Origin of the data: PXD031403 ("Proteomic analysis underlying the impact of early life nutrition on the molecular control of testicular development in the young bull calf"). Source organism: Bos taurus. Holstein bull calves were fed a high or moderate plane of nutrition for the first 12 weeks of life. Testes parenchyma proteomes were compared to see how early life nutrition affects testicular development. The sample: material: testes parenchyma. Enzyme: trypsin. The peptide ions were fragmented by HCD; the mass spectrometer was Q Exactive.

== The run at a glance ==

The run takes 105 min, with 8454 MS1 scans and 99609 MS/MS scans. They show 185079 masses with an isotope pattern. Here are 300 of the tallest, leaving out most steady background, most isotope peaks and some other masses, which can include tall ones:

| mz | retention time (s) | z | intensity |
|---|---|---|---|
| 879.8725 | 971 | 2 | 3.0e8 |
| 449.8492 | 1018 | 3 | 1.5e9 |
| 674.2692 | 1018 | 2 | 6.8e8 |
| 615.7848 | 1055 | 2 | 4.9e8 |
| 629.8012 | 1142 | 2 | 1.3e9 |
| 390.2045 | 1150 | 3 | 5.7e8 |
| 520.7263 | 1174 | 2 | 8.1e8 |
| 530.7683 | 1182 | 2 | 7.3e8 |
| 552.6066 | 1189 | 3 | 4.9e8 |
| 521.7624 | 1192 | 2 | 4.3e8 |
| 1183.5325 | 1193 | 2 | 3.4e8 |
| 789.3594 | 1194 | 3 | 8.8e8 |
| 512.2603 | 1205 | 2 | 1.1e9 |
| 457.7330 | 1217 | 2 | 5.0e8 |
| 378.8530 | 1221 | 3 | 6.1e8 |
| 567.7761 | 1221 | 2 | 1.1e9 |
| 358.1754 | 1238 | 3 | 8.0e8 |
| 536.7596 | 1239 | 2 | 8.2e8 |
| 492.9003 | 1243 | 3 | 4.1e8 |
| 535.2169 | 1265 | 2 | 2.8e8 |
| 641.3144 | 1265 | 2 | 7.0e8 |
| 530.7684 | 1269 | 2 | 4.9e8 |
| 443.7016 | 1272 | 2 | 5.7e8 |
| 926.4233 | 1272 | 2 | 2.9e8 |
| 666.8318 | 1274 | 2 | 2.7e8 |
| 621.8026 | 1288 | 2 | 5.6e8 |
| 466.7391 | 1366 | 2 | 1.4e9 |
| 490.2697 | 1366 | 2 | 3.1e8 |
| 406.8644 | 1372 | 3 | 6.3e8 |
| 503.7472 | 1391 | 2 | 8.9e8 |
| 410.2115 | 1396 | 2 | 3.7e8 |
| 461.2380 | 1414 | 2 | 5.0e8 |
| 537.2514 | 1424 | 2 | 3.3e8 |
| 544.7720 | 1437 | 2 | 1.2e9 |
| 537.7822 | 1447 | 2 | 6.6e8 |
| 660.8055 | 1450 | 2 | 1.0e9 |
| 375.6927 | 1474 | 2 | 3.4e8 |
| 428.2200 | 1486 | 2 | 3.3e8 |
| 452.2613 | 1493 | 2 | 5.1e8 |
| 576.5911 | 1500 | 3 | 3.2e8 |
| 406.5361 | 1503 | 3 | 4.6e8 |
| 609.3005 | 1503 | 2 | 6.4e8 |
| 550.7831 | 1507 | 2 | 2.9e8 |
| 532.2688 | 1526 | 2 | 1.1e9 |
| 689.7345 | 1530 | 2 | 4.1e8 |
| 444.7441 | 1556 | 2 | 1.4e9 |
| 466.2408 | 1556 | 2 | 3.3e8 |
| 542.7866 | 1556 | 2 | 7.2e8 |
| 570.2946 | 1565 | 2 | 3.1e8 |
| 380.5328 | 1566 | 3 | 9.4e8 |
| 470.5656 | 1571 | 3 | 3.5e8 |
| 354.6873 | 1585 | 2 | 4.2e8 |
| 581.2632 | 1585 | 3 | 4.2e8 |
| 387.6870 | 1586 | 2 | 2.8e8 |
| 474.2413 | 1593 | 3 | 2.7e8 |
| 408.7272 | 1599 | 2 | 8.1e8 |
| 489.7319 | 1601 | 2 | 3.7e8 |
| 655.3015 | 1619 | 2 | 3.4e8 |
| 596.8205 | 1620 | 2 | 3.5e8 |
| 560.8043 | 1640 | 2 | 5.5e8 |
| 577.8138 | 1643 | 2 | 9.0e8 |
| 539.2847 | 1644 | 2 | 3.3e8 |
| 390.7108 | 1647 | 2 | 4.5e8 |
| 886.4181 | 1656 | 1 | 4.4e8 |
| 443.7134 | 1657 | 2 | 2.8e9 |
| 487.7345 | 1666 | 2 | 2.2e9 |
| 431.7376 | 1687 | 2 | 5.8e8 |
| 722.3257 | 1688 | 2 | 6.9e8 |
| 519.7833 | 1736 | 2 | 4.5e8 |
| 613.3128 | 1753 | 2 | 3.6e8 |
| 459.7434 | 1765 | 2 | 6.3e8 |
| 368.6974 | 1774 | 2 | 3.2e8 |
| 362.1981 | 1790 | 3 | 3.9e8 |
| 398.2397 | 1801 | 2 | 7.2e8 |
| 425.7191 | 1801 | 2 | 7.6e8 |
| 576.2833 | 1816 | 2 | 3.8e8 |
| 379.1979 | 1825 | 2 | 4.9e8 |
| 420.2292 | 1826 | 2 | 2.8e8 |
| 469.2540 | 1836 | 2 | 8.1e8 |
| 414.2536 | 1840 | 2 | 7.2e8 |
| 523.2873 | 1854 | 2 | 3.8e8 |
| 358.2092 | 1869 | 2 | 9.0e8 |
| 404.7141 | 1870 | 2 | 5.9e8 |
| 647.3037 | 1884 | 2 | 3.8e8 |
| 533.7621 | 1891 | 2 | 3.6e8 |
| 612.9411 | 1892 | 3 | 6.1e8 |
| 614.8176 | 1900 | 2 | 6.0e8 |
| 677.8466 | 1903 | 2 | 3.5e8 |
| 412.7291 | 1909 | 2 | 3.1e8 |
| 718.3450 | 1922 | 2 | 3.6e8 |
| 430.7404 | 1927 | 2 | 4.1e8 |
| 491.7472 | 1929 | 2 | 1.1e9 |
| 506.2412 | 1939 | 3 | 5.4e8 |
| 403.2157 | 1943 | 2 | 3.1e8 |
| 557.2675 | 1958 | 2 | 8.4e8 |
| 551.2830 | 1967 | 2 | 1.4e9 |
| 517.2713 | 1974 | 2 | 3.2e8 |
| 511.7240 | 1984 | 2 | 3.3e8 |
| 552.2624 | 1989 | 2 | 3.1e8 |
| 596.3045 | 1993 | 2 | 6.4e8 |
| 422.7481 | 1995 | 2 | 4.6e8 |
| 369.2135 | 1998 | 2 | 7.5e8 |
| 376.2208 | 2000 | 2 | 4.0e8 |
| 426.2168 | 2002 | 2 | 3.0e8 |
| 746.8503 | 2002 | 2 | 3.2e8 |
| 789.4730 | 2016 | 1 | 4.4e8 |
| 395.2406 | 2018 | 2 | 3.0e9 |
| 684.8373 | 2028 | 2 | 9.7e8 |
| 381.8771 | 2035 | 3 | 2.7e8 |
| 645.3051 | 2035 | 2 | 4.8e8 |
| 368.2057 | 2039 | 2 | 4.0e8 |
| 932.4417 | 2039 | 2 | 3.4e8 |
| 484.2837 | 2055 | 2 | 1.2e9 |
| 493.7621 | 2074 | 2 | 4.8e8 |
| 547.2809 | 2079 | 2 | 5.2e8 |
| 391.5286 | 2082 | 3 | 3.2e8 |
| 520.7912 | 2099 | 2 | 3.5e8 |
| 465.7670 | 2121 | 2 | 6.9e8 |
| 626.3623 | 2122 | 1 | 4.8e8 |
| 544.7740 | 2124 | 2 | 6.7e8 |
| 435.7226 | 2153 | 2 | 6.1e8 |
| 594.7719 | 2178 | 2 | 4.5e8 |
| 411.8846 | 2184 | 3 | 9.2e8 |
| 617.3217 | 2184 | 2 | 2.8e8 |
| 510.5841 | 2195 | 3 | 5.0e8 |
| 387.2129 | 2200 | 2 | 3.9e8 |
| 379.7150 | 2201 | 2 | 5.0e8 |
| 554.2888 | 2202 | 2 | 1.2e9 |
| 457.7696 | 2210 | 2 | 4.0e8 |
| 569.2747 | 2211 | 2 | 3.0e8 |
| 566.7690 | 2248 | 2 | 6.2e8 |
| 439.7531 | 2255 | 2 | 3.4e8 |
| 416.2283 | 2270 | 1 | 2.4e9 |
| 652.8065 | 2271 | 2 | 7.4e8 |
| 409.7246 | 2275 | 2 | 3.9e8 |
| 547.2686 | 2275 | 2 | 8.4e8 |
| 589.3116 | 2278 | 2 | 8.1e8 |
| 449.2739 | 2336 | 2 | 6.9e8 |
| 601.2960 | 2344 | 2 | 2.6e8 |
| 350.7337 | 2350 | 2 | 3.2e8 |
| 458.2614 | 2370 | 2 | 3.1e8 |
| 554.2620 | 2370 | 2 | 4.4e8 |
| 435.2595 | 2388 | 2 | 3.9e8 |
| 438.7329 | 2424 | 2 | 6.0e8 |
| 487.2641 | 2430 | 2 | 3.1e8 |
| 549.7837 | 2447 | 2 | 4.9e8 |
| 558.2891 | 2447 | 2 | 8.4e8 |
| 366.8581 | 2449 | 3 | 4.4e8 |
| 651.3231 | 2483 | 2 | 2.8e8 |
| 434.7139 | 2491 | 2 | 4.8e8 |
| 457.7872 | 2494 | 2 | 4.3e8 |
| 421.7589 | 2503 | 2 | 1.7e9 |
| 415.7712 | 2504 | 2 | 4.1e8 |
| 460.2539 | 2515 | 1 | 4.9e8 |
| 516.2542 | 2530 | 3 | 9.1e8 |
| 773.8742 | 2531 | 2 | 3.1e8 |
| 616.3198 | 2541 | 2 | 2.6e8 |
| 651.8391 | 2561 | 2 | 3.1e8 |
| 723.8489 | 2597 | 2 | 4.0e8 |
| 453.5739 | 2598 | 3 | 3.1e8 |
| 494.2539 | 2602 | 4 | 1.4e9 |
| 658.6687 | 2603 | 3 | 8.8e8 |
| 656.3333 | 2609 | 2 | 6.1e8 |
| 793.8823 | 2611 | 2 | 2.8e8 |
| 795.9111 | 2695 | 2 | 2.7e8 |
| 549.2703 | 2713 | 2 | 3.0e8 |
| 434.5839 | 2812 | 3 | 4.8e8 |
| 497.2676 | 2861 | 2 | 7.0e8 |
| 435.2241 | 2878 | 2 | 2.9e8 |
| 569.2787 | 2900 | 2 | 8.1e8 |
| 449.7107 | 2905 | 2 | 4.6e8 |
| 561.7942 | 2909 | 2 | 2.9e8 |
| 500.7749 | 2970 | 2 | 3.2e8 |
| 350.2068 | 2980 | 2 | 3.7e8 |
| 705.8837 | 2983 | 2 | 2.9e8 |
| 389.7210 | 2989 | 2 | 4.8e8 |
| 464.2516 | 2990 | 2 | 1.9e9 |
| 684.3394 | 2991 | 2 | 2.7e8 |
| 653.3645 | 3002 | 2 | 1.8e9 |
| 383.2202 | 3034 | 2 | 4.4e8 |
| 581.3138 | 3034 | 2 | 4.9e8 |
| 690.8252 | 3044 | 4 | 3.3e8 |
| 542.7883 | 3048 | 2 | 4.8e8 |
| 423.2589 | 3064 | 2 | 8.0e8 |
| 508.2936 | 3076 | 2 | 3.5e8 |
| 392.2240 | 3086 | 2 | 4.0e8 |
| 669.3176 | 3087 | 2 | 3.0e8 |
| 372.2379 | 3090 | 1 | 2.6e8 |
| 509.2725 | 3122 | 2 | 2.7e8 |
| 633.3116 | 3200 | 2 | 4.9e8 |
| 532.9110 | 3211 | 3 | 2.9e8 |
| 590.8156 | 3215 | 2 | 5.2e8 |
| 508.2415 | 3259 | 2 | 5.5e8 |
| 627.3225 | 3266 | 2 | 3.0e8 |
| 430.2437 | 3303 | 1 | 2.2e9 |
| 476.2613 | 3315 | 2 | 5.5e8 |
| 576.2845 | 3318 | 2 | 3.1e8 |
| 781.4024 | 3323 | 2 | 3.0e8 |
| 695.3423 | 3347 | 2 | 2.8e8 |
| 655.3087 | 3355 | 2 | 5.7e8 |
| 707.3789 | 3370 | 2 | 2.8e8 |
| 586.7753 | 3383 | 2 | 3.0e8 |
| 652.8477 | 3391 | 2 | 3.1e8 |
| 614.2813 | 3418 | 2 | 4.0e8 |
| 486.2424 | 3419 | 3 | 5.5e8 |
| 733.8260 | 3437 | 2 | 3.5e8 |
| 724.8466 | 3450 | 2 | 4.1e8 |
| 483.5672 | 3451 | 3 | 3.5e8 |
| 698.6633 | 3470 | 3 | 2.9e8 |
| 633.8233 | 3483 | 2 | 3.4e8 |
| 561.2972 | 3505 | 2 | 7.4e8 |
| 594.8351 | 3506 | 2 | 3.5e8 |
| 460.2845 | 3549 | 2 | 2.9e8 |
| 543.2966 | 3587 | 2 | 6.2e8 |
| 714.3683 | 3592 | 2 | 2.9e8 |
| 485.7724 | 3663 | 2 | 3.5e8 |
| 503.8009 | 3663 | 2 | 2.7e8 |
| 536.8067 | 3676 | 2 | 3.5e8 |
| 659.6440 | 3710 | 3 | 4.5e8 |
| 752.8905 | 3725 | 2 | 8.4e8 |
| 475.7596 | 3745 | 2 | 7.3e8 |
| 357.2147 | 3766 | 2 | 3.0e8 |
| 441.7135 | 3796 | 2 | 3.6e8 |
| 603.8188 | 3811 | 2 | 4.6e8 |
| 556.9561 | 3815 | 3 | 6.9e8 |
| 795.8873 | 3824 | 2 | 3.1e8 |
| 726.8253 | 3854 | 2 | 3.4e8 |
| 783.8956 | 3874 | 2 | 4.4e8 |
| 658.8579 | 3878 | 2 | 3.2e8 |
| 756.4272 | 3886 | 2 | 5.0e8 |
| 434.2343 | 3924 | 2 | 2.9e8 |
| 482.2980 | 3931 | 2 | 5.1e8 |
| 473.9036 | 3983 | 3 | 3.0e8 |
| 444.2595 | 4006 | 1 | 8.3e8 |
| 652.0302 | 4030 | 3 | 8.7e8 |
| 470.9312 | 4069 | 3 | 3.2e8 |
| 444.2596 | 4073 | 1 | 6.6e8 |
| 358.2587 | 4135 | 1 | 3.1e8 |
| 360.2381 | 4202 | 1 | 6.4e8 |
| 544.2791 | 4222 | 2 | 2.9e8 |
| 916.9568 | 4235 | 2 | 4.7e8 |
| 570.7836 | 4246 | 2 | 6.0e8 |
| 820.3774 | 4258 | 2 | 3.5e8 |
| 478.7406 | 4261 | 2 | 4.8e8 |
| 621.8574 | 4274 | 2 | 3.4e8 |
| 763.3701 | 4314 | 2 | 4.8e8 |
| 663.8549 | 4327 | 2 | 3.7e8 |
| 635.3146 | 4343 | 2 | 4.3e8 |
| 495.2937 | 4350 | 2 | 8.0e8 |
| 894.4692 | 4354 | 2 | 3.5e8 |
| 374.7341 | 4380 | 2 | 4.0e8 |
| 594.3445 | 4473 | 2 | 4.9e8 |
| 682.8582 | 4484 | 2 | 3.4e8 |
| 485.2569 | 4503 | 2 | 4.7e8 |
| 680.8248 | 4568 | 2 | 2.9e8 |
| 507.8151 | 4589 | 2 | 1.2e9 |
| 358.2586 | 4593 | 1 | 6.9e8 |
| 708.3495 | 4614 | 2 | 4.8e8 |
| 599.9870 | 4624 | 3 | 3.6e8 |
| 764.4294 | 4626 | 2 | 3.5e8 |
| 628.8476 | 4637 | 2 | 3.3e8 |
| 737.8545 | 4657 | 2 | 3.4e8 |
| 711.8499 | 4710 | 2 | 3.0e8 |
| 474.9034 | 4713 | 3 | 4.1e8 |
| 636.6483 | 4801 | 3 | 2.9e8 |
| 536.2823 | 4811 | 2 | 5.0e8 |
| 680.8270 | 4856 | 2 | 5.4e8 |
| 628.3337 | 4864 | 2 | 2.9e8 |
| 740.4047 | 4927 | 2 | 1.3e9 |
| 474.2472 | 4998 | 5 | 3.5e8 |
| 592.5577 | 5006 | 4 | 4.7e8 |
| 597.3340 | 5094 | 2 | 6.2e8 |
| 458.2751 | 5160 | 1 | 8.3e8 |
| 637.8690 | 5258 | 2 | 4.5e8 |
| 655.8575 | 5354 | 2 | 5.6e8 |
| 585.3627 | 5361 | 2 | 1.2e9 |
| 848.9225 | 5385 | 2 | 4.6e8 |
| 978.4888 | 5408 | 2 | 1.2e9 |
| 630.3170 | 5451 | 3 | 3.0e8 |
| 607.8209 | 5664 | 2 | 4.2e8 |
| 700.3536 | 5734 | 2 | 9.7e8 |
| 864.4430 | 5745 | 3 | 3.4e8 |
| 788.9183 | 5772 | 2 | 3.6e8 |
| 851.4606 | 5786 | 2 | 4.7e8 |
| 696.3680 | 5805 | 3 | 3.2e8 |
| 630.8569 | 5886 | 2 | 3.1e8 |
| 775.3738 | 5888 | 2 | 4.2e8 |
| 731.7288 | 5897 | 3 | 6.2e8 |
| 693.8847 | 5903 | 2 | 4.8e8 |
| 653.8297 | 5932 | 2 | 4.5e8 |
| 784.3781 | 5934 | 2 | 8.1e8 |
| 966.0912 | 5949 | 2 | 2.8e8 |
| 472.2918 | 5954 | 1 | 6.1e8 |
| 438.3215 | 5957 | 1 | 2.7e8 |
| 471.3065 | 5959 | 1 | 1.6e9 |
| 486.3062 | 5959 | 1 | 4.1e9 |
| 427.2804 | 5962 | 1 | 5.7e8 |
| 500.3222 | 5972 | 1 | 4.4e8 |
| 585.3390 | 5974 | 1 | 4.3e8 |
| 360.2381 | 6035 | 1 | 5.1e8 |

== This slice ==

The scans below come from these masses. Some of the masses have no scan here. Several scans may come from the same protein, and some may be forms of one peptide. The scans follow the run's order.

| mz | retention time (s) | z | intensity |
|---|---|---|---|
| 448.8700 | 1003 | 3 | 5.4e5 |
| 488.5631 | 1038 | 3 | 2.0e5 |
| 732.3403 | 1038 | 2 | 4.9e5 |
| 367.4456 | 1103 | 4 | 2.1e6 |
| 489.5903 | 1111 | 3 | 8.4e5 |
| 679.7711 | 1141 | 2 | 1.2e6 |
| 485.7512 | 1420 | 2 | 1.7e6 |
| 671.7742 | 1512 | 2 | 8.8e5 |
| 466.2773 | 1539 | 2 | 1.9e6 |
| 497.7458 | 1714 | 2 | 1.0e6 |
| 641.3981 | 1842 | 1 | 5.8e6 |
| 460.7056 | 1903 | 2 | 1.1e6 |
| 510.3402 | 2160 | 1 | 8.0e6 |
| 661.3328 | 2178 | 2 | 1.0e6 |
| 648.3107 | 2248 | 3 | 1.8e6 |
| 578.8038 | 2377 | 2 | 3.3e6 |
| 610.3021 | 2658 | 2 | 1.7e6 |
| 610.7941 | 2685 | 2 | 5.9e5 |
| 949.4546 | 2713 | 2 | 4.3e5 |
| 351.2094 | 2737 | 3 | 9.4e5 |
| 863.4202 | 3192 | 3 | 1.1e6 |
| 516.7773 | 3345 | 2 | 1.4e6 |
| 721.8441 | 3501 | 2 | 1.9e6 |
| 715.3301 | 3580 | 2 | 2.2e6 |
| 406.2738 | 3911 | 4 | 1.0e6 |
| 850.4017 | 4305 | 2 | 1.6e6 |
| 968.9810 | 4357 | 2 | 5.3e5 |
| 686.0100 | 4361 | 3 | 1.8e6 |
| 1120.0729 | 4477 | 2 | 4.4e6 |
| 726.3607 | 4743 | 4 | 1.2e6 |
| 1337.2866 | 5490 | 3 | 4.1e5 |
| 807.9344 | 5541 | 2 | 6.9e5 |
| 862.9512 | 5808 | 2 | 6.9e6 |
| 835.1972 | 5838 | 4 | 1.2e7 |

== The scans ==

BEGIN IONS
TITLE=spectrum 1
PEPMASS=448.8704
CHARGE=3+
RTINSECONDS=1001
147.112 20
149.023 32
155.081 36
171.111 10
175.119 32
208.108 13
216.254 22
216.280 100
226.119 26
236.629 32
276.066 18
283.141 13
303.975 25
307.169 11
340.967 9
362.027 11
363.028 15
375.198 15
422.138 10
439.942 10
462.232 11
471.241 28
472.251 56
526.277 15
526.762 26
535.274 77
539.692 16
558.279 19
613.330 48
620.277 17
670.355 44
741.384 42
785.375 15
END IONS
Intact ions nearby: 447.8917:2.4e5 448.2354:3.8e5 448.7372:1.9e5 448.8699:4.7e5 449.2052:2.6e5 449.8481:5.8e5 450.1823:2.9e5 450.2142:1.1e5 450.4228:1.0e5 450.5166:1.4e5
Best hit: DC(cam)QRPESPAER
Confidence in the match: firm
Matched peaks: y(1)+ = 175.119, y(4)++ = 236.629, b(2)+ = 276.066, y(3)+ = 375.198, y(8)-H2O++ = 462.232, y(8)++ = 471.241, y(4)+ = 472.251, y(9)-H2O++ = 526.277, y(9)-NH3++ = 526.762, y(9)++ = 535.274, y(7)+ = 785.375

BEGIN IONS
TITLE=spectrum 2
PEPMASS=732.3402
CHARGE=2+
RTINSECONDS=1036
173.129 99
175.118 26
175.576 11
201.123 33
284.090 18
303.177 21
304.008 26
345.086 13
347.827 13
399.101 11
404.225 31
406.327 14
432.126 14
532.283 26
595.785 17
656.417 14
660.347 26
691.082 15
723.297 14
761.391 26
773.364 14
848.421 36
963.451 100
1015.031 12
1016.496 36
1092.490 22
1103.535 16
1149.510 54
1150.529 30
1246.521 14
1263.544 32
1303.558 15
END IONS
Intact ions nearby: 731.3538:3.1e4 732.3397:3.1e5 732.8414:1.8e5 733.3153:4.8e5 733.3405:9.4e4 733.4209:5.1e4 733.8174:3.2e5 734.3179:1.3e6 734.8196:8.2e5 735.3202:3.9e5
Best hit: SLNGEDSTQQTQR
Confidence in the match: firm
Matched peaks: a(2)+ = 173.129, y(1)+ = 175.118, b(2)+ = 201.123, y(2)+ = 303.177, y(3)+ = 404.225, y(4)+ = 532.283, y(5)+ = 660.347, y(6)+ = 761.391, y(7)+ = 848.421, y(8)+ = 963.451, y(9)+ = 1092.490, y(10)+ = 1149.510, y(11)-NH3+ = 1246.521, y(11)+ = 1263.544

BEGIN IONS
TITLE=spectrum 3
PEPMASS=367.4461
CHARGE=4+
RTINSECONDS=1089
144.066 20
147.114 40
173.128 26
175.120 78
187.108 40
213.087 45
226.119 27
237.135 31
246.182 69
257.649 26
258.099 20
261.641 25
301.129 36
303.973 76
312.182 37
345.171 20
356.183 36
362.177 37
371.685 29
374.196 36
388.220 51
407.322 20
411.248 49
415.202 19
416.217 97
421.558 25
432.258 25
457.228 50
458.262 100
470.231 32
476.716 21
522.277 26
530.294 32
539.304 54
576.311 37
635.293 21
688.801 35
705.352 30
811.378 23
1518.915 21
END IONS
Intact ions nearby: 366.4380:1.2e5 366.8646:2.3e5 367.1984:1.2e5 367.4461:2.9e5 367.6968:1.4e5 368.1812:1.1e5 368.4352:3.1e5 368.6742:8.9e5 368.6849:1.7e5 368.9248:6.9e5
Best hit: VHHPAEASVQVHR
Confidence in the match: firm
Matched peaks: y(1)+ = 175.120, b(2)+ = 237.135, y(4)-NH3++ = 261.641, y(2)+ = 312.182, b(3)-H2O+ = 356.183, b(7)++ = 371.685, b(3)+ = 374.196, y(3)+ = 411.248, b(8)++ = 415.202, y(4)-NH3+ = 522.277, y(4)+ = 539.304, b(8)-H2O+ = 811.378

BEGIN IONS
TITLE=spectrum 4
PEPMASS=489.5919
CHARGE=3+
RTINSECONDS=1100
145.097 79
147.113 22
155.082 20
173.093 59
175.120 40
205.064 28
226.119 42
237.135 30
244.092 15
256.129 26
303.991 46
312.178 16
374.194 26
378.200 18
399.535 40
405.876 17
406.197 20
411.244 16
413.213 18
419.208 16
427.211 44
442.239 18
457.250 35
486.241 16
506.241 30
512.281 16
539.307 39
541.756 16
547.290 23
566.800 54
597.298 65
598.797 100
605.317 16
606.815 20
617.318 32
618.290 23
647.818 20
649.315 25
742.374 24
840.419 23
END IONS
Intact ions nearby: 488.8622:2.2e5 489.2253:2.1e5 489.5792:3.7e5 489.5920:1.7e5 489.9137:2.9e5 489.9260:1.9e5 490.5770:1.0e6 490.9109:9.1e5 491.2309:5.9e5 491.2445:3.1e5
The same neutral mass as scan 3, in a different charge state and at about the same time. The peaks in common include that scan's b(2)+, b(3)+, y(1)+, y(2)+, y(3)+ and y(4)+.
Best hit: VHHPAEASVQVHR
Confidence in the match: firm
Matched peaks: y(1)+ = 175.120, b(2)+ = 237.135, y(2)+ = 312.178, b(3)+ = 374.194, b(8)-H2O++ = 406.197, y(3)+ = 411.244, y(4)+ = 539.307, y(10)++ = 547.290, y(11)-H2O++ = 606.815, b(7)+ = 742.374

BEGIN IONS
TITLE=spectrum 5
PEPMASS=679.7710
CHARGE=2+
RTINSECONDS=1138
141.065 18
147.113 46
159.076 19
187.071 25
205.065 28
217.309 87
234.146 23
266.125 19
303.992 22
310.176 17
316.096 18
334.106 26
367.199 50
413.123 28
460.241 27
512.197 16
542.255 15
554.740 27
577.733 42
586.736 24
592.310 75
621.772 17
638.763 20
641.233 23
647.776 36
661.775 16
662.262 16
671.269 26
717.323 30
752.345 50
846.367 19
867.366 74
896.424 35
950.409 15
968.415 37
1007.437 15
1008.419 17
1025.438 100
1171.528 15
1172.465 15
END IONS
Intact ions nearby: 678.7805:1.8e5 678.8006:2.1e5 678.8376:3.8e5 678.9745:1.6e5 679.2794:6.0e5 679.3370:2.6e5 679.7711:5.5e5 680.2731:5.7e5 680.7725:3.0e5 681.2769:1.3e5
Best hit: GEM(ox)GTDC(cam)PQGYK
Confidence in the match: firm
Matched peaks: y(1)+ = 147.113, a(2)+ = 159.076, b(2)+ = 187.071, M(ox)G internal = 205.065, y(2)+ = 310.176, b(3)-H2O+ = 316.096, b(3)+ = 334.106, y(3)+ = 367.199, y(10)-CH4SO++ = 554.740, y(10)-H2O++ = 577.733, y(10)++ = 586.736, y(5)+ = 592.310, precursor-CH4SO++ = 647.776, y(6)+ = 752.345, y(7)+ = 867.366, y(8)-H2O+ = 950.409, y(8)+ = 968.415, y(9)-H2O+ = 1007.437, y(9)-NH3+ = 1008.419, y(9)+ = 1025.438, y(10)+ = 1172.465

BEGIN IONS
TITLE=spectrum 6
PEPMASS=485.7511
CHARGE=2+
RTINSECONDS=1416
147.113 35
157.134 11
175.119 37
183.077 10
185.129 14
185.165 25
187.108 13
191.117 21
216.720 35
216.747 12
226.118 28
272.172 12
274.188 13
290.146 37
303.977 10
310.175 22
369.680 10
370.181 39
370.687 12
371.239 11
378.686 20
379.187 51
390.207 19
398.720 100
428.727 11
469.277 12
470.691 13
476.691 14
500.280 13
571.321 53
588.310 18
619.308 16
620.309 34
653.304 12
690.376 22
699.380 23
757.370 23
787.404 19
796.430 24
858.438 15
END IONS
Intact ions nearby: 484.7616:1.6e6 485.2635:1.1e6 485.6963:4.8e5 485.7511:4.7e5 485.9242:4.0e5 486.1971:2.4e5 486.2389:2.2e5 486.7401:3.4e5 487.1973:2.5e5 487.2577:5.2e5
Best hit: SSPQAEVPR
Confidence in the match: firm
Matched peaks: y(1)+ = 175.119, y(2)+ = 272.172, y(3)+ = 371.239, y(7)-NH3++ = 390.207, y(7)++ = 398.720, y(4)+ = 500.280, y(5)+ = 571.321, y(6)+ = 699.380, y(7)+ = 796.430

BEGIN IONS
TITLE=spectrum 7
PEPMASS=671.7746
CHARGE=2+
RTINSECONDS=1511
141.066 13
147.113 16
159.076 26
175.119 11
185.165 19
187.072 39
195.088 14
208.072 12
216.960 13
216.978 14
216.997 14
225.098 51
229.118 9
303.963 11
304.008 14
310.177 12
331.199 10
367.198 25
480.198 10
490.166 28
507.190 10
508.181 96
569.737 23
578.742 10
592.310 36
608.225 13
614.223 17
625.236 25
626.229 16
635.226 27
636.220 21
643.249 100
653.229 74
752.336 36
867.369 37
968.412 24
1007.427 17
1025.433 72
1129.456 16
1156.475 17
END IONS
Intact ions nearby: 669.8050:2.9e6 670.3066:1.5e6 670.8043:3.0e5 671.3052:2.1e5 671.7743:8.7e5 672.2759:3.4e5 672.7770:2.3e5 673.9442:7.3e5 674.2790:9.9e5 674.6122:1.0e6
Compared with scan 5, the neutral mass is about 15.99 Da lighter. The peaks in common include scan 5's y(1)+, y(2)+, y(3)+, y(5)+, y(6)+, y(7)+, y(8)+ and y(9)+. Shifted by that mass, divided by the ion's charge: that scan's y(10)+ to 1156.475, y(10)++ to 578.742.
Best hit: GEMGTDC(cam)PQGYK
Confidence in the match: firm
Matched peaks: y(1)+ = 147.113, a(2)+ = 159.076, b(2)+ = 187.072, y(2)+ = 310.177, y(3)+ = 367.198, y(10)-H2O++ = 569.737, y(10)++ = 578.742, y(5)+ = 592.310, y(6)+ = 752.336, y(7)+ = 867.369, y(8)+ = 968.412, y(9)-H2O+ = 1007.427, y(9)+ = 1025.433, y(10)+ = 1156.475

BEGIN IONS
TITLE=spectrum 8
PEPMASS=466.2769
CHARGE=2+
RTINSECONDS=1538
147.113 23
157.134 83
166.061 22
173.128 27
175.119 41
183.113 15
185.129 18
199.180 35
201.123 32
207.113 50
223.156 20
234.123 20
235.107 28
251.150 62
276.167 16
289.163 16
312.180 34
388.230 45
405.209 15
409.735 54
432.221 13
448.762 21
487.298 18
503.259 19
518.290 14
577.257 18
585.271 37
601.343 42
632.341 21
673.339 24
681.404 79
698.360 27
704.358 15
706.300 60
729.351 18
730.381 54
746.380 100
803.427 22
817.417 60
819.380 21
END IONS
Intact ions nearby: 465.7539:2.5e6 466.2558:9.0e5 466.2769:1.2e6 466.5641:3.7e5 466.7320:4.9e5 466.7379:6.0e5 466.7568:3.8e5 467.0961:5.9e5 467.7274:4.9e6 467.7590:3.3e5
Best hit: LHGLGLGHK
Confidence in the match: good
Matched peaks: y(1)+ = 147.113, a(2)+ = 223.156, b(2)+ = 251.150, y(8)++ = 409.735, y(7)+ = 681.404

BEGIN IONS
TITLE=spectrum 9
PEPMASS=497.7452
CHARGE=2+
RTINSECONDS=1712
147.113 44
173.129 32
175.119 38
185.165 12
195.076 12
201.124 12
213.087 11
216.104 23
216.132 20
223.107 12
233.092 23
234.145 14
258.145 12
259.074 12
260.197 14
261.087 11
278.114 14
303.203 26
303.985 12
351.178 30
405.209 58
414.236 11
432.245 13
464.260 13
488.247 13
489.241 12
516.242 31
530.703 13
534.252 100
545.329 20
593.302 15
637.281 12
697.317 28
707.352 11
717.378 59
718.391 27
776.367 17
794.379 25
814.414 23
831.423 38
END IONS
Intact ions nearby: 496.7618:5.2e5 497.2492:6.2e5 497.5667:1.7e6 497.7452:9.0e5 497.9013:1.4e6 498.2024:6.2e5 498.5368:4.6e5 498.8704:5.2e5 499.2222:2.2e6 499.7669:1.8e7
Best hit: YNGDIEGVK
Confidence in the match: firm
Matched peaks: y(1)+ = 147.113, b(2)-NH3+ = 261.087, b(2)+ = 278.114, y(3)+ = 303.203, y(4)-H2O+ = 414.236, y(4)+ = 432.245, y(5)+ = 545.329, y(7)+ = 717.378, y(8)+ = 831.423
Probably mixed in: NVHIENSYETER, 3+, precursor 497.57. Ions: y(1)+ = 175.119, b(3)+ = 351.178, y(3)+ = 405.209, b(4)+ = 464.260, y(4)+ = 534.252, b(5)+ = 593.302, y(5)+ = 697.317, b(6)+ = 707.352, b(7)+ = 794.379

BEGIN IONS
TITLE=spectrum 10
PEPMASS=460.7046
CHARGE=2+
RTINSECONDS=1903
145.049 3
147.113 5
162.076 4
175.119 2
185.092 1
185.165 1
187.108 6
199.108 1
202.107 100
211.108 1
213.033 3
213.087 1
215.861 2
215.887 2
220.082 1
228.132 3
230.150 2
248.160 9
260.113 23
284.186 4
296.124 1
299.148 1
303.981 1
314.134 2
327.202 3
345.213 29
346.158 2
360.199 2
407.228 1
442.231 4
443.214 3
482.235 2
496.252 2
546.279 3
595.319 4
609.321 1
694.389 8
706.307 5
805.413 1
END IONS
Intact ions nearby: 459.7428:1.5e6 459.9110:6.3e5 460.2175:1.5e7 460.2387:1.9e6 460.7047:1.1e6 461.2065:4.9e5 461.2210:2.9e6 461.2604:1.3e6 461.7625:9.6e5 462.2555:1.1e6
Best hit: DVC(cam)WGQR
Confidence in the match: good
Matched peaks: y(1)+ = 175.119, a(2)+ = 187.108, y(3)+ = 360.199, y(4)+ = 546.279, y(5)+ = 706.307

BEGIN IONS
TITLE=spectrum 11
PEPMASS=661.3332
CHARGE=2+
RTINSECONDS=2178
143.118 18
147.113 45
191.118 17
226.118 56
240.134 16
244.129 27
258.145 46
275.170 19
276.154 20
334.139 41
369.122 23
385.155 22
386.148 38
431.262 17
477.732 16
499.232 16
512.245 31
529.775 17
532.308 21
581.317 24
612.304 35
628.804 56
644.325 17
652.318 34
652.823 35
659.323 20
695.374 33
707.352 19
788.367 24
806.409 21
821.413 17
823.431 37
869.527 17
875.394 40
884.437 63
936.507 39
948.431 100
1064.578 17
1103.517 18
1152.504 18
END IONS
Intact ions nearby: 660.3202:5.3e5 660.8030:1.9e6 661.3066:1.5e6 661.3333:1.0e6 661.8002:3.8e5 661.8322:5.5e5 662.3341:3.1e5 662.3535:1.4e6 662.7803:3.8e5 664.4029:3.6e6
Best hit: C(cam)PQLQYTGVQK
Confidence in the match: firm
Matched peaks: y(1)+ = 147.113, PQ internal = 226.118, y(2)-NH3+ = 258.145, y(2)+ = 275.170, b(3)-NH3+ = 369.122, b(3)+ = 386.148, y(4)+ = 431.262, b(4)+ = 499.232, y(5)+ = 532.308, y(10)++ = 581.317, precursor-H2O++ = 652.318, precursor-NH3++ = 652.823, y(6)+ = 695.374, y(7)-NH3+ = 806.409, y(7)+ = 823.431, y(8)+ = 936.507, b(8)+ = 948.431, y(9)+ = 1064.578

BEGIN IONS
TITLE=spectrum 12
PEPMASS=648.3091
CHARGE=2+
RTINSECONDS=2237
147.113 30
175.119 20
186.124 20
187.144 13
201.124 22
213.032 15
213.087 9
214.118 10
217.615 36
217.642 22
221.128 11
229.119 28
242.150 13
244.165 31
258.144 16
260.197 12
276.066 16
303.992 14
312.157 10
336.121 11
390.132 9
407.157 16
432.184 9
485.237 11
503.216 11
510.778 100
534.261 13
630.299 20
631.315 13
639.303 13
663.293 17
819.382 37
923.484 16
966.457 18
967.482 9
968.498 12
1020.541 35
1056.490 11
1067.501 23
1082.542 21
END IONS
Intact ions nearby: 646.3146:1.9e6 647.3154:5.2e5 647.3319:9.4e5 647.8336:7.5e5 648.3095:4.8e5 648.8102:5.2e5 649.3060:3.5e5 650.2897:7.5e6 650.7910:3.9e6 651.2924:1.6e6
Best hit: no confident match

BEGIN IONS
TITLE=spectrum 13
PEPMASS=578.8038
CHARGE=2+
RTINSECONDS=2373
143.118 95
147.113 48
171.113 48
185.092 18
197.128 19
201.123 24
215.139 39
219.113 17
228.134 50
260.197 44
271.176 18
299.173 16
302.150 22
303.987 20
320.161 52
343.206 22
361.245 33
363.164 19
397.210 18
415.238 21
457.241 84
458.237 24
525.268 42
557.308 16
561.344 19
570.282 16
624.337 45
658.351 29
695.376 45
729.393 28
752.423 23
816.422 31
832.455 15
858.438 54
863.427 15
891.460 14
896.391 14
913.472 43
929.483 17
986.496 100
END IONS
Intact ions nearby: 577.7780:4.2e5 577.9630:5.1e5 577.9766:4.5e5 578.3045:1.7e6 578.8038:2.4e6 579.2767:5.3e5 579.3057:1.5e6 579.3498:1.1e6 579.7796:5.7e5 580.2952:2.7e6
Best hit: ELPSATVDAPR as its M+1 isotope
Confidence in the match: firm
Matched peaks: a(2)+ = 215.139, y(3)+ = 343.206, y(9)++ = 457.241, y(4)+ = 458.237, y(5)+ = 557.308, y(6)+ = 658.351, y(7)+ = 729.393, y(8)+ = 816.422, y(9)+ = 913.472

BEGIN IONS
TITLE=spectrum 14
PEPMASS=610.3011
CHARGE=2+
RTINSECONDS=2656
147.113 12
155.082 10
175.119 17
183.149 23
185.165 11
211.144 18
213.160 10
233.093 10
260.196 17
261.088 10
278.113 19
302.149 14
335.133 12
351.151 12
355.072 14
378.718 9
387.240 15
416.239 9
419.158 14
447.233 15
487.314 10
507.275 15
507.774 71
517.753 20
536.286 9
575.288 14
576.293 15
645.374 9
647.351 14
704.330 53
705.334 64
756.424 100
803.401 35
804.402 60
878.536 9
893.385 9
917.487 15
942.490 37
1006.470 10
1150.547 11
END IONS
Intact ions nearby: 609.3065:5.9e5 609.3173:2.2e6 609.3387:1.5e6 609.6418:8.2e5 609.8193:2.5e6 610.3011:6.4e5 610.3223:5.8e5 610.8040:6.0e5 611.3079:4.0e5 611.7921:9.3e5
Best hit: YNGEPELIER
Confidence in the match: good
Matched peaks: y(1)+ = 175.119, b(2)-NH3+ = 261.088, b(2)+ = 278.113, b(3)+ = 335.133, y(6)++ = 378.718, y(6)+ = 756.424, y(8)+ = 942.490
Probably mixed in: FGPLVEQGQSR, 2+, precursor 609.32. Ions: b(3)+ = 302.149, y(4)+ = 447.233, y(5)+ = 575.288, y(6)+ = 704.330, y(7)+ = 803.401

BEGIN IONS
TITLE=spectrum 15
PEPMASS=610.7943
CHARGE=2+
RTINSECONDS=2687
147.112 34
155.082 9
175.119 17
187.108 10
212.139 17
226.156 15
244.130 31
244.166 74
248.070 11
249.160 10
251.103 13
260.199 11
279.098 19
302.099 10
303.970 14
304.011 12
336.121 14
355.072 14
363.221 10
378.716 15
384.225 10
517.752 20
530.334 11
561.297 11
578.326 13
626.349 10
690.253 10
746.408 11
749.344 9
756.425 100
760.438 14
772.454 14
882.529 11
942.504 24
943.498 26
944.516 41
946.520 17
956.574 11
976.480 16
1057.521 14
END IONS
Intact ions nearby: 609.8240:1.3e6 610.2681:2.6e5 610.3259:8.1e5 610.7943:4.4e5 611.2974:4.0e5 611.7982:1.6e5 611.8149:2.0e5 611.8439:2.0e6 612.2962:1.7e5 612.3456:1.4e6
Compared with scan 14, this peptide measures about 0.99 Da heavier. Shared peaks include that scan's y(1)+, y(6)+, y(6)++ and y(8)+. Moved by the same mass: scan 14's b(2)+ to 279.098, b(3)+ to 336.121.
Best hit: YN(deam)GEPELIER
Confidence in the match: firm
Matched peaks: y(1)+ = 175.119, a(2)+ = 251.103, b(2)+ = 279.098, N(deam)GE internal = 302.099, b(3)+ = 336.121, y(6)++ = 378.716, y(4)+ = 530.334, y(6)+ = 756.425, y(8)+ = 942.504, y(9)+ = 1057.521

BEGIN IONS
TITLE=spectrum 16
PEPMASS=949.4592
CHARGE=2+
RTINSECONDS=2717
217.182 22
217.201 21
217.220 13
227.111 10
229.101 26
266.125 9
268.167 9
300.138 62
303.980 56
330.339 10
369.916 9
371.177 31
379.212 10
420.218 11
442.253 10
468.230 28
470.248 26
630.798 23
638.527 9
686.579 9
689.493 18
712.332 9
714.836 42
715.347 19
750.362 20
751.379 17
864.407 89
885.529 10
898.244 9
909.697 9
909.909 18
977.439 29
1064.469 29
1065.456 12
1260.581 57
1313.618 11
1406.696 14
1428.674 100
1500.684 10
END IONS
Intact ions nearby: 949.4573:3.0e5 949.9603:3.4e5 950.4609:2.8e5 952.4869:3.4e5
Best hit: AVPMAPAPVSPGSSNDSSAR
Confidence in the match: good
Matched peaks: PM internal = 229.101, b(3)+ = 268.167, PMA internal = 300.138, MAPA internal = 371.177, y(4)+ = 420.218, a(5)+ = 442.253, PMAPA internal = 468.230, b(5)+ = 470.248, y(13)++ = 630.798, y(15)++ = 714.836, y(16)++ = 750.362, y(18)++ = 864.407, y(10)+ = 977.439, y(11)+ = 1064.469, y(13)+ = 1260.581, y(14)-H2O+ = 1313.618, y(15)+ = 1428.674

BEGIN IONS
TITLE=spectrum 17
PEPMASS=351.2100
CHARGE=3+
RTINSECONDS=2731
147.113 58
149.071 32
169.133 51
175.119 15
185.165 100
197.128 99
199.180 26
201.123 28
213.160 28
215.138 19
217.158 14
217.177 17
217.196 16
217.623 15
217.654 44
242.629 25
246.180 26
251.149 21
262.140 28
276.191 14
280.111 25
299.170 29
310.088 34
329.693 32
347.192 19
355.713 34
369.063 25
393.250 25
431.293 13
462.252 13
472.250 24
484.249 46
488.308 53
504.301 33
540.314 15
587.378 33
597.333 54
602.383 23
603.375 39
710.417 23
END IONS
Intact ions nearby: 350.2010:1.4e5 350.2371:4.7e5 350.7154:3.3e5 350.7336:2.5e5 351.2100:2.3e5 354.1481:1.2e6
Best hit: EIVLLHAEK
Confidence in the match: firm
Matched peaks: y(1)+ = 147.113, a(2)+ = 215.138, y(4)++ = 242.629, y(5)++ = 299.170, y(3)+ = 347.192, y(6)++ = 355.713, y(4)+ = 484.249, y(5)+ = 597.333, y(6)+ = 710.417

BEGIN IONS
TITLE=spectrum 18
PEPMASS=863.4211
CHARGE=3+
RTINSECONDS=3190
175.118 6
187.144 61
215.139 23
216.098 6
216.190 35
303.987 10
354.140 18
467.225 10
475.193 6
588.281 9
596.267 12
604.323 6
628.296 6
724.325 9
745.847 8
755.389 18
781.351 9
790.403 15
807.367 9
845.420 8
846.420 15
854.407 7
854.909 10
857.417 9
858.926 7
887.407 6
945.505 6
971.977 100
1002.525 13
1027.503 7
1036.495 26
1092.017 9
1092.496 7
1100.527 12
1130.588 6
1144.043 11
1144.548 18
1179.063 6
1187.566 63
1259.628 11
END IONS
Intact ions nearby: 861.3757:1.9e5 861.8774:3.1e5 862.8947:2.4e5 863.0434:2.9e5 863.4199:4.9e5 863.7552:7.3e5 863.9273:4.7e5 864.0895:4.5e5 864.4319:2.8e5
Best hit: TLSSQEPELLQDREGDVSTPSGSR
Confidence in the match: good
Matched peaks: y(1)+ = 175.118, a(2)+ = 187.144, b(2)+ = 215.139, SQ internal = 216.098, b(6)-H2O+ = 628.296, y(14)++ = 745.847, y(8)+ = 790.403, precursor-H2O+++ = 857.417, y(16)++ = 858.926, y(18)++ = 971.977, y(19)-H2O++ = 1027.503, y(19)++ = 1036.495, b(20)++ = 1092.017, y(20)++ = 1100.527, y(21)++ = 1144.043, y(21)++ isotope = 1144.548, y(22)++ = 1187.566

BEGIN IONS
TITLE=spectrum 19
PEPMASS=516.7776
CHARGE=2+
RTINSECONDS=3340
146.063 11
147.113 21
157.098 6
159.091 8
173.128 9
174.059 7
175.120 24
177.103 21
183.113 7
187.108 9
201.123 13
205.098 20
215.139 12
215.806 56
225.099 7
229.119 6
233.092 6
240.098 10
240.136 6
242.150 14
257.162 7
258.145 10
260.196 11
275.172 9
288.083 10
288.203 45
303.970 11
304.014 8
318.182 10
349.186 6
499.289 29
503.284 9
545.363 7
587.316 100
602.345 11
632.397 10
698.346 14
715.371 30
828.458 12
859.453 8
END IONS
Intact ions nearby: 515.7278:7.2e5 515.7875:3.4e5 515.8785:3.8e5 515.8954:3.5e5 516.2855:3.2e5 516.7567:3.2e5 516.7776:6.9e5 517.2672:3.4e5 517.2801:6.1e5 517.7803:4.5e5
Best hit: GFIQPSDLR
Confidence in the match: firm
Matched peaks: y(1)+ = 175.120, a(2)+ = 177.103, DL-CO internal = 201.123, b(2)+ = 205.098, DL internal = 229.119, IQ internal = 242.150, y(2)+ = 288.203, b(3)+ = 318.182, y(6)-H2O++ = 349.186, y(5)+ = 587.316, y(6)-NH3+ = 698.346, y(6)+ = 715.371, y(7)+ = 828.458

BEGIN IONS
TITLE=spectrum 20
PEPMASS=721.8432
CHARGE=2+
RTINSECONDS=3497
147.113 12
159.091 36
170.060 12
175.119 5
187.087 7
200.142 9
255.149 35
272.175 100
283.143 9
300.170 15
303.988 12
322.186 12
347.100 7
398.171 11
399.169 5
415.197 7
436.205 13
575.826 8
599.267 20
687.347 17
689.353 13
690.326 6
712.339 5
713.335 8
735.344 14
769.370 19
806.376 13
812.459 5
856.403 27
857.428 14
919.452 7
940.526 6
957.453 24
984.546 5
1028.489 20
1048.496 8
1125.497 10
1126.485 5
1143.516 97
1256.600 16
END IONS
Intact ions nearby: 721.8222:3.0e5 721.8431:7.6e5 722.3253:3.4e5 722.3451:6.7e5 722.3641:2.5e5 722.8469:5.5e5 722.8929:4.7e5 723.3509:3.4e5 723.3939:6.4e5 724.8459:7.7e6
Best hit: WIDATSGIYSSDK
Confidence in the match: firm
Matched peaks: y(1)+ = 147.113, imm. W = 159.091, a(2)+ = 272.175, b(2)+ = 300.170, b(3)+ = 415.197, y(4)+ = 436.205, y(5)+ = 599.267, precursor-NH3++ = 713.335, y(7)+ = 769.370, y(8)+ = 856.403, y(9)+ = 957.453, y(10)+ = 1028.489, y(11)-H2O+ = 1125.497, y(11)-NH3+ = 1126.485, y(11)+ = 1143.516, y(12)+ = 1256.600

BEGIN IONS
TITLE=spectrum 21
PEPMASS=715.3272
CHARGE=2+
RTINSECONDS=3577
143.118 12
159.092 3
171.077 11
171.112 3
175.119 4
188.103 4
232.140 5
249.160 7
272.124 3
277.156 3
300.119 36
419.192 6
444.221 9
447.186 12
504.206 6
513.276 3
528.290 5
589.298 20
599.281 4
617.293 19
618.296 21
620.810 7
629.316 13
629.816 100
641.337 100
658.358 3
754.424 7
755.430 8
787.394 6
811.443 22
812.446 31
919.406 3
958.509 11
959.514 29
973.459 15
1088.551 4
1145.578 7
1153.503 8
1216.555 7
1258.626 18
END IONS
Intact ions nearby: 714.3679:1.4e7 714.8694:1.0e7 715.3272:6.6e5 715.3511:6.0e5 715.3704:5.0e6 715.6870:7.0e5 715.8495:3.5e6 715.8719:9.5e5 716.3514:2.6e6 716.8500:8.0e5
Best hit: LYSFDDGLNEEK
Confidence in the match: tentative
Matched peaks: a(2)+ = 249.160, b(2)+ = 277.156, y(8)+ = 919.406, y(10)+ = 1153.503
Probably mixed in: ITGWGEETLPDGR, 2+, precursor 715.85. Ions: y(1)+ = 175.119, y(2)+ = 232.140, y(4)+ = 444.221, y(7)+ = 787.394, y(9)+ = 973.459, y(11)+ = 1216.555

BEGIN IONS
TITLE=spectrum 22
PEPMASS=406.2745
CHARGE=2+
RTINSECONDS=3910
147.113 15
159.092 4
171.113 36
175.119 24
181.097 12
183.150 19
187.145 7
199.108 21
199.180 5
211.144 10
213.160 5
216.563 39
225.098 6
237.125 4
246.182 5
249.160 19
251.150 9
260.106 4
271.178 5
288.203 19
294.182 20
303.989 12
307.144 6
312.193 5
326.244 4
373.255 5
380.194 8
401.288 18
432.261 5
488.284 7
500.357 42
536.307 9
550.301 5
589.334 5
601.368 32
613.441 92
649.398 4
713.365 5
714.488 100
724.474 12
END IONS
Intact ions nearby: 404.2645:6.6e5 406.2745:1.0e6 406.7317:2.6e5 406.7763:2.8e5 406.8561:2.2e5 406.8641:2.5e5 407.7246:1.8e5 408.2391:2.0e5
Best hit: unidentified

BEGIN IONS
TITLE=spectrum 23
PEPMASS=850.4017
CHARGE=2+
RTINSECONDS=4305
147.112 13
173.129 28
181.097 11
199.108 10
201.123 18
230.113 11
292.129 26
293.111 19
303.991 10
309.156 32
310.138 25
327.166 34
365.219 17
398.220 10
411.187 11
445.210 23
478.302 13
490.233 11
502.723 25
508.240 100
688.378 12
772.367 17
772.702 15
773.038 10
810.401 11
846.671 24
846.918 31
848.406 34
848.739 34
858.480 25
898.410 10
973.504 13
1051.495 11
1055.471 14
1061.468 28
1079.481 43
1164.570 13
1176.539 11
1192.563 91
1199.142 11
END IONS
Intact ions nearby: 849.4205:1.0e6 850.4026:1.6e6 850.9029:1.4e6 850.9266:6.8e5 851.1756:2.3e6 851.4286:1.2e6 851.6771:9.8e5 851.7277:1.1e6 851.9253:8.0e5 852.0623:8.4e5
Best hit: FHLSQESSYIPTQY
Confidence in the match: good
Matched peaks: y(2)-H2O+ = 292.129, y(2)-NH3+ = 293.111, PTQ-H2O internal = 309.156, y(2)+ = 310.138, PTQ internal = 327.166, b(3)+ = 398.220, y(3)+ = 411.187, y(4)-H2O+ = 490.233, y(4)+ = 508.240, b(8)-H2O+ = 898.410, b(9)-H2O+ = 1061.468, b(9)+ = 1079.481, a(10)+ = 1164.570, b(10)+ = 1192.563

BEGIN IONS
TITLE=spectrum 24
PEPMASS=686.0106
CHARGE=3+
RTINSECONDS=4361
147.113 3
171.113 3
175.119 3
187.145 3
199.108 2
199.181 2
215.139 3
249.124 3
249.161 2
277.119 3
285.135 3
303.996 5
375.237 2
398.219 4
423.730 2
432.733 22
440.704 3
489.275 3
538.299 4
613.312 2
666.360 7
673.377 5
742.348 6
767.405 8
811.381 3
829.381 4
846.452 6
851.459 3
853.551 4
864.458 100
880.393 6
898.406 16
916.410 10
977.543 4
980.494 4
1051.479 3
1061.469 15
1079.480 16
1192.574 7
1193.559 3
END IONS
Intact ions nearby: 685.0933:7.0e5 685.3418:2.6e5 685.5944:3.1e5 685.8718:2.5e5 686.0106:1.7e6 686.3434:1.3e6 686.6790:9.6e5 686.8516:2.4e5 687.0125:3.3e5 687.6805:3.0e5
Compared with scan 23, the neutral mass is about 356.22 Da heavier. Recurring here: scan 23's b(3)+, b(9)+ and b(10)+. Moved by the same mass: that scan's y(2)+ to 666.360 (y(5)+ here), y(3)+ to 767.405 (y(6)+ here), y(4)+ to 864.458 (y(7)+ here).
Best hit: FHLSQESSYIPTQYSLR
Confidence in the match: firm
Matched peaks: PT-CO internal = 171.113, y(1)+ = 175.119, PT internal = 199.108, b(2)+ = 285.135, y(3)+ = 375.237, b(3)+ = 398.219, y(7)-H2O++ = 423.730, y(7)++ = 432.733, y(8)++ = 489.275, y(4)+ = 538.299, b(5)+ = 613.312, y(5)+ = 666.360, b(6)+ = 742.348, y(6)+ = 767.405, b(7)-H2O+ = 811.381, b(7)+ = 829.381, y(7)-H2O+ = 846.452, y(7)+ = 864.458, b(8)-H2O+ = 898.406, b(8)+ = 916.410, y(8)+ = 977.543, a(9)+ = 1051.479, b(9)-H2O+ = 1061.469, b(9)+ = 1079.480, b(10)+ = 1192.574

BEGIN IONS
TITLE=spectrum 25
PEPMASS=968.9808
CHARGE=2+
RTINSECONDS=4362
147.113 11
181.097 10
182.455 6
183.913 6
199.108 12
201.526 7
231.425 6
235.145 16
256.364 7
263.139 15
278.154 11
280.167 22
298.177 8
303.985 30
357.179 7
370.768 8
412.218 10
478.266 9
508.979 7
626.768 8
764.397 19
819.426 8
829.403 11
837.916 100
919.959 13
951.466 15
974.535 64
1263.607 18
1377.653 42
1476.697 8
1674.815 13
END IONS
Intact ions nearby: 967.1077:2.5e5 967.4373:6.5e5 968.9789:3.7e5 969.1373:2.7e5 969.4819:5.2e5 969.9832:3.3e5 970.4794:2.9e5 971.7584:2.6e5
Best hit: VYPTVNC(cam)Q(deam)PLGQTSLMK
Confidence in the match: good
Next best: VYPTVN(deam)C(cam)QPLGQTSLMK (speculative)
Matched peaks, taking the likeliest candidate: y(1)+ = 147.113, PT-H2O internal = 181.097, PT internal = 199.108, a(2)+ = 235.145, b(2)+ = 263.139, y(2)+ = 278.154, PTV-H2O internal = 280.167, PTV internal = 298.177, PTVN internal = 412.218, y(4)+ = 478.266, y(7)+ = 764.397, y(15)-NH3++ = 829.403, y(15)++ = 837.916, y(9)+ = 974.535, y(11)+ = 1263.607, y(12)+ = 1377.653, y(15)+ = 1674.815

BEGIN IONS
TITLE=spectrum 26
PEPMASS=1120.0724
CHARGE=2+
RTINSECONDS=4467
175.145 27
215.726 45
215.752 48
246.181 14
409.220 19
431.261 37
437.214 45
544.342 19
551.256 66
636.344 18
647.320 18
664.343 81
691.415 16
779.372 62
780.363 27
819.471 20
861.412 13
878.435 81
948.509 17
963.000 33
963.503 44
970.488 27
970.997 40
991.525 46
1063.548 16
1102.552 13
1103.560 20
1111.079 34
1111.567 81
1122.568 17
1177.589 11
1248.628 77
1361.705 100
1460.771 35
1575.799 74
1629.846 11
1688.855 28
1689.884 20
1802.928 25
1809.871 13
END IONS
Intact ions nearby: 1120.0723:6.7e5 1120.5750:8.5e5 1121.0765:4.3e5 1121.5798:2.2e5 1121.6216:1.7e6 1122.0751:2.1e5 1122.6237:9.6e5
Best hit: not identified

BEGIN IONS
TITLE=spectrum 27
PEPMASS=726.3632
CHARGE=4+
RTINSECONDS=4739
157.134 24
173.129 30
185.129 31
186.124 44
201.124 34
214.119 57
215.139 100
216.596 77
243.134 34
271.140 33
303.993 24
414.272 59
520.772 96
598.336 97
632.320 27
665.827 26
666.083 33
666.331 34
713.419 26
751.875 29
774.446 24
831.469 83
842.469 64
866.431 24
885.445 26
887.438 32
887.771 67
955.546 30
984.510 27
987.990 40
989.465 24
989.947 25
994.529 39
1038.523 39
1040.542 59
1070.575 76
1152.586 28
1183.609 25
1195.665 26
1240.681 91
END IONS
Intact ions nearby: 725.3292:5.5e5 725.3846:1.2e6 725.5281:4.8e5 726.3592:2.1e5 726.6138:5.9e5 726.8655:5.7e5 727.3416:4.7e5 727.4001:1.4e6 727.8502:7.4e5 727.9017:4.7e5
Best hit: ELPGSTELTGSTNLITHYNLEHAYNK
Confidence in the match: tentative
Matched peaks: a(2)+ = 215.139, b(2)+ = 243.134, y(5)+ = 632.320, y(24)++++ = 665.827, y(24)++++ isotope = 666.083, y(24)++++ 2nd isotope = 666.331, y(12)++ = 751.875, y(24)+++ = 887.438, y(24)+++ isotope = 887.771, y(17)++ = 987.990, y(18)++ = 1038.523

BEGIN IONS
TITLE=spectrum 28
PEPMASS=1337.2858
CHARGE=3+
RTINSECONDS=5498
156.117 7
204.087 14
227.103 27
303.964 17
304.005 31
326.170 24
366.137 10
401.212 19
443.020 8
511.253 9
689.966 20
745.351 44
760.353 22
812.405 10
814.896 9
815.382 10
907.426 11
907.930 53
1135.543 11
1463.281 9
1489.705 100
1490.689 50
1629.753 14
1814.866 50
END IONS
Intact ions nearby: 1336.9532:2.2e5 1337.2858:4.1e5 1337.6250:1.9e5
Best hit: ETSPVGAGLMQADGSN(deam)IYTATEPEVPAGEEVFGSSQPER as its M+1 isotope
Confidence in the match: speculative
Next best: ETSPVGAGLMQ(deam)ADGSNIYTATEPEVPAGEEVFGSSQPER as its M+1 isotope (speculative); ETSPVGAGLMQADGSNIYTATEPEVPAGEEVFGSSQPER as its M+2 isotope (speculative)
Matched peaks, taking the likeliest candidate: EP internal = 227.103, PEV internal = 326.170, y(3)+ = 401.212, y(4)-H2O+ = 511.253, y(14)++ = 745.351, y(7)+ = 760.353, b(9)+ = 812.405, y(8)+ = 907.426, y(17)++ = 907.930, y(10)+ = 1135.543, y(14)+ = 1489.705, b(17)+ = 1629.753, y(17)+ = 1814.866

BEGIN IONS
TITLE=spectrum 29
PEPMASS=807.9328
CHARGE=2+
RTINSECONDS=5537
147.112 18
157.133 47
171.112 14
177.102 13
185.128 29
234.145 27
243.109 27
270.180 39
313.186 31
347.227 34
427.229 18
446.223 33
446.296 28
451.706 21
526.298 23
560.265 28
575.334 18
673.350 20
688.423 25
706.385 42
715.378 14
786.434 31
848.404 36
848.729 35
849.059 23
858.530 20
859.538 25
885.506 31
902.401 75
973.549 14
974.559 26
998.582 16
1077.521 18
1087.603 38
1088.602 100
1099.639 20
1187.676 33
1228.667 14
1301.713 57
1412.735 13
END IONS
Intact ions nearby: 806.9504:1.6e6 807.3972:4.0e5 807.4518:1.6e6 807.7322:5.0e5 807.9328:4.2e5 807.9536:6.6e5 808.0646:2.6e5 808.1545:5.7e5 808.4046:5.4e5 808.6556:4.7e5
Best hit: GDTLETLVLLNPSDK
Confidence in the match: firm
Matched peaks: y(1)+ = 147.112, y(4)+ = 446.223, y(5)+ = 560.265, y(6)+ = 673.350, y(7)+ = 786.434, y(8)+ = 885.506, y(9)+ = 998.582, y(10)+ = 1099.639, y(11)+ = 1228.667
Probably mixed in: AIQNVNDGILEVLSK, 2+, precursor 806.95. Ions: b(2)+ = 185.128, y(2)+ = 234.145, b(3)+ = 313.186, y(3)+ = 347.227, b(4)+ = 427.229, y(4)+ = 446.296, b(5)+ = 526.298, y(5)+ = 575.334, y(6)+ = 688.423, y(8)+ = 858.530, y(9)+ = 973.549, y(10)+ = 1087.603

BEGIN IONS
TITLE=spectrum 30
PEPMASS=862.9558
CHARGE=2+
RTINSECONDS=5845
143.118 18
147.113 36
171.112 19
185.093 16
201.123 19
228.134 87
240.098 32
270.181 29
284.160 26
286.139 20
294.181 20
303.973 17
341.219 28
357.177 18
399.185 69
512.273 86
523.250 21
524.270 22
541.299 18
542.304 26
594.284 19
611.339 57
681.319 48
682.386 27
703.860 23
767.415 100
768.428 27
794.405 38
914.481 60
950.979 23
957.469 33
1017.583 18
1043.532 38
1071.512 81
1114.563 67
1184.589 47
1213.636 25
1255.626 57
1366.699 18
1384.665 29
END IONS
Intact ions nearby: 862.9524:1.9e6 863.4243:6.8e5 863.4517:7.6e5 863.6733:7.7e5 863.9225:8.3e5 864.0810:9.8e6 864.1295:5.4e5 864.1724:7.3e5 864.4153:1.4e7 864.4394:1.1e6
Best hit: (ac)-AAVDLVAEFPQPAGAAR
Confidence in the match: firm
Matched peaks: AV-CO internal = 143.118, AV internal = 171.112, b(2)+ = 185.093, b(3)+ = 284.160, AVD internal = 286.139, b(4)+ = 399.185, b(5)+ = 512.273, y(6)+ = 542.304, b(6)+ = 611.339, b(7)+ = 682.386, y(8)+ = 767.415, y(9)+ = 914.481, y(10)+ = 1043.532, y(11)+ = 1114.563, y(12)+ = 1213.636

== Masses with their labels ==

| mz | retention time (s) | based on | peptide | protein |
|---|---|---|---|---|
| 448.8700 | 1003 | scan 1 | DC(cam)QRPESPAER | LTBP3 |
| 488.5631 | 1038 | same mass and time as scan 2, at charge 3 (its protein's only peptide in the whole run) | SLNGEDSTQQTQR | RNF115 (rests on one peptide) |
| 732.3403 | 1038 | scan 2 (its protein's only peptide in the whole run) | SLNGEDSTQQTQR | RNF115 (rests on one peptide) |
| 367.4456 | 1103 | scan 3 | VHHPAEASVQVHR | LTBP3 |
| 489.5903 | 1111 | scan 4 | VHHPAEASVQVHR | LTBP3 |
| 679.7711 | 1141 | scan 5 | GEM(ox)GTDC(cam)PQGYK | LTBP3 |
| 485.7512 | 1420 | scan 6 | SSPQAEVPR | LMO7 |
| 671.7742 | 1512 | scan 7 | GEMGTDC(cam)PQGYK | LTBP3 |
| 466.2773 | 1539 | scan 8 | LHGLGLGHK | KNG1 (or a close relative) |
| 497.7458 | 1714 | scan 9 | YNGDIEGVK | LMO7 |
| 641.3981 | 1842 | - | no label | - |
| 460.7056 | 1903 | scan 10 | DVC(cam)WGQR | LTBP3 |
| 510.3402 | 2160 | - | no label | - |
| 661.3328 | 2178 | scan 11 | C(cam)PQLQYTGVQK | LTBP3 |
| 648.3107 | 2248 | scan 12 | no label | - |
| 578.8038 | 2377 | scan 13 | ELPSATVDAPR as its M+1 isotope | ARMH4 |
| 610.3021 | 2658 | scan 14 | YNGEPELIER | LBR |
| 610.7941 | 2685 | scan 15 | YN(deam)GEPELIER | LBR |
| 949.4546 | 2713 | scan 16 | AVPMAPAPVSPGSSNDSSAR | MAP1S |
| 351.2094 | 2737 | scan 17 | EIVLLHAEK | ARMH4 |
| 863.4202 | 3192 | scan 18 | TLSSQEPELLQDREGDVSTPSGSR | Zinc finger and SCAN domain containing 5B (A0AAA9RZY9) |
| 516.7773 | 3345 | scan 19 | GFIQPSDLR | Zinc finger and SCAN domain containing 5B (A0AAA9RZY9) |
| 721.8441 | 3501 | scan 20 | WIDATSGIYSSDK | LMO7 |
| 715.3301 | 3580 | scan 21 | LYSFDDGLNEEK (uncertain) | LMO7, if the peptide is right |
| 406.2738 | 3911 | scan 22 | no label | - |
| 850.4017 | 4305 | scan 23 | FHLSQESSYIPTQY | LBR |
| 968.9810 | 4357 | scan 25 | VYPTVNC(cam)Q(deam)PLGQTSLMK (site uncertain) | KNG1 (or a close relative) |
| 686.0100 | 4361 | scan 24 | FHLSQESSYIPTQYSLR | LBR |
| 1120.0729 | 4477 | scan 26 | no label | - |
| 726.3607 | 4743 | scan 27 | ELPGSTELTGSTNLITHYNLEHAYNK (uncertain) | MED19, if the peptide is right |
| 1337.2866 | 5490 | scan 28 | ETSPVGAGLMQADGSN(deam)IYTATEPEVPAGEEVFGSSQPER as its M+1 isotope (only a guess) | ARMH4, if the peptide is right |
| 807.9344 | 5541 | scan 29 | GDTLETLVLLNPSDK | MAP1S |
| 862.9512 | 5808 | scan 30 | (ac)-AAVDLVAEFPQPAGAAR | PPCS |
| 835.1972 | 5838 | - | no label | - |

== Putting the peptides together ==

- Scans 1, 3, 4, 5, 7, 10 and 11: 5 peptides of Latent-transforming growth factor beta-binding protein 3 (LTBP3, A0AAA9SMP2). These scans cover residues 229-241, 316-326, 332-343, 1158-1168 and 1174-1180 of its 1341 residues.
- Scans 6, 9 and 20: 3 peptides of LIM domain 7 (LMO7, A0A3Q1M7E1). These scans cover residues 1028-1036, 1114-1122 and 1250-1262 of its 1781 residues. Scan 21 may belong here too.
- Scans 8 and 25: 2 peptides of Kininogen-1 (KNG1, P01044). These scans cover residues 363-379 and 438-446 of its 621 residues. Each could also come from a close relative.
- Scans 13 and 17: 2 peptides of Armadillo-like helical domain-containing protein 4 (ARMH4, Q2TA21). These scans cover residues 35-43 and 485-495 of its 760 residues. Scan 28 may belong here too.
- Scans 14, 15, 23 and 24: 3 peptides of Delta(14)-sterol reductase LBR (LBR, A0AAA9TNW6). These scans cover residues 155-164 and 176-192 of its 639 residues.
- Scans 16 and 29: 2 peptides of Microtubule-associated protein 1S (MAP1S, A6QQ70). These scans cover residues 83-97 and 756-775 of its 1066 residues.
- Scans 18 and 19: 2 peptides of Zinc finger and SCAN domain containing 5B (LOC790201, A0AAA9RZY9). These scans cover residues 234-257 and 361-369 of its 461 residues.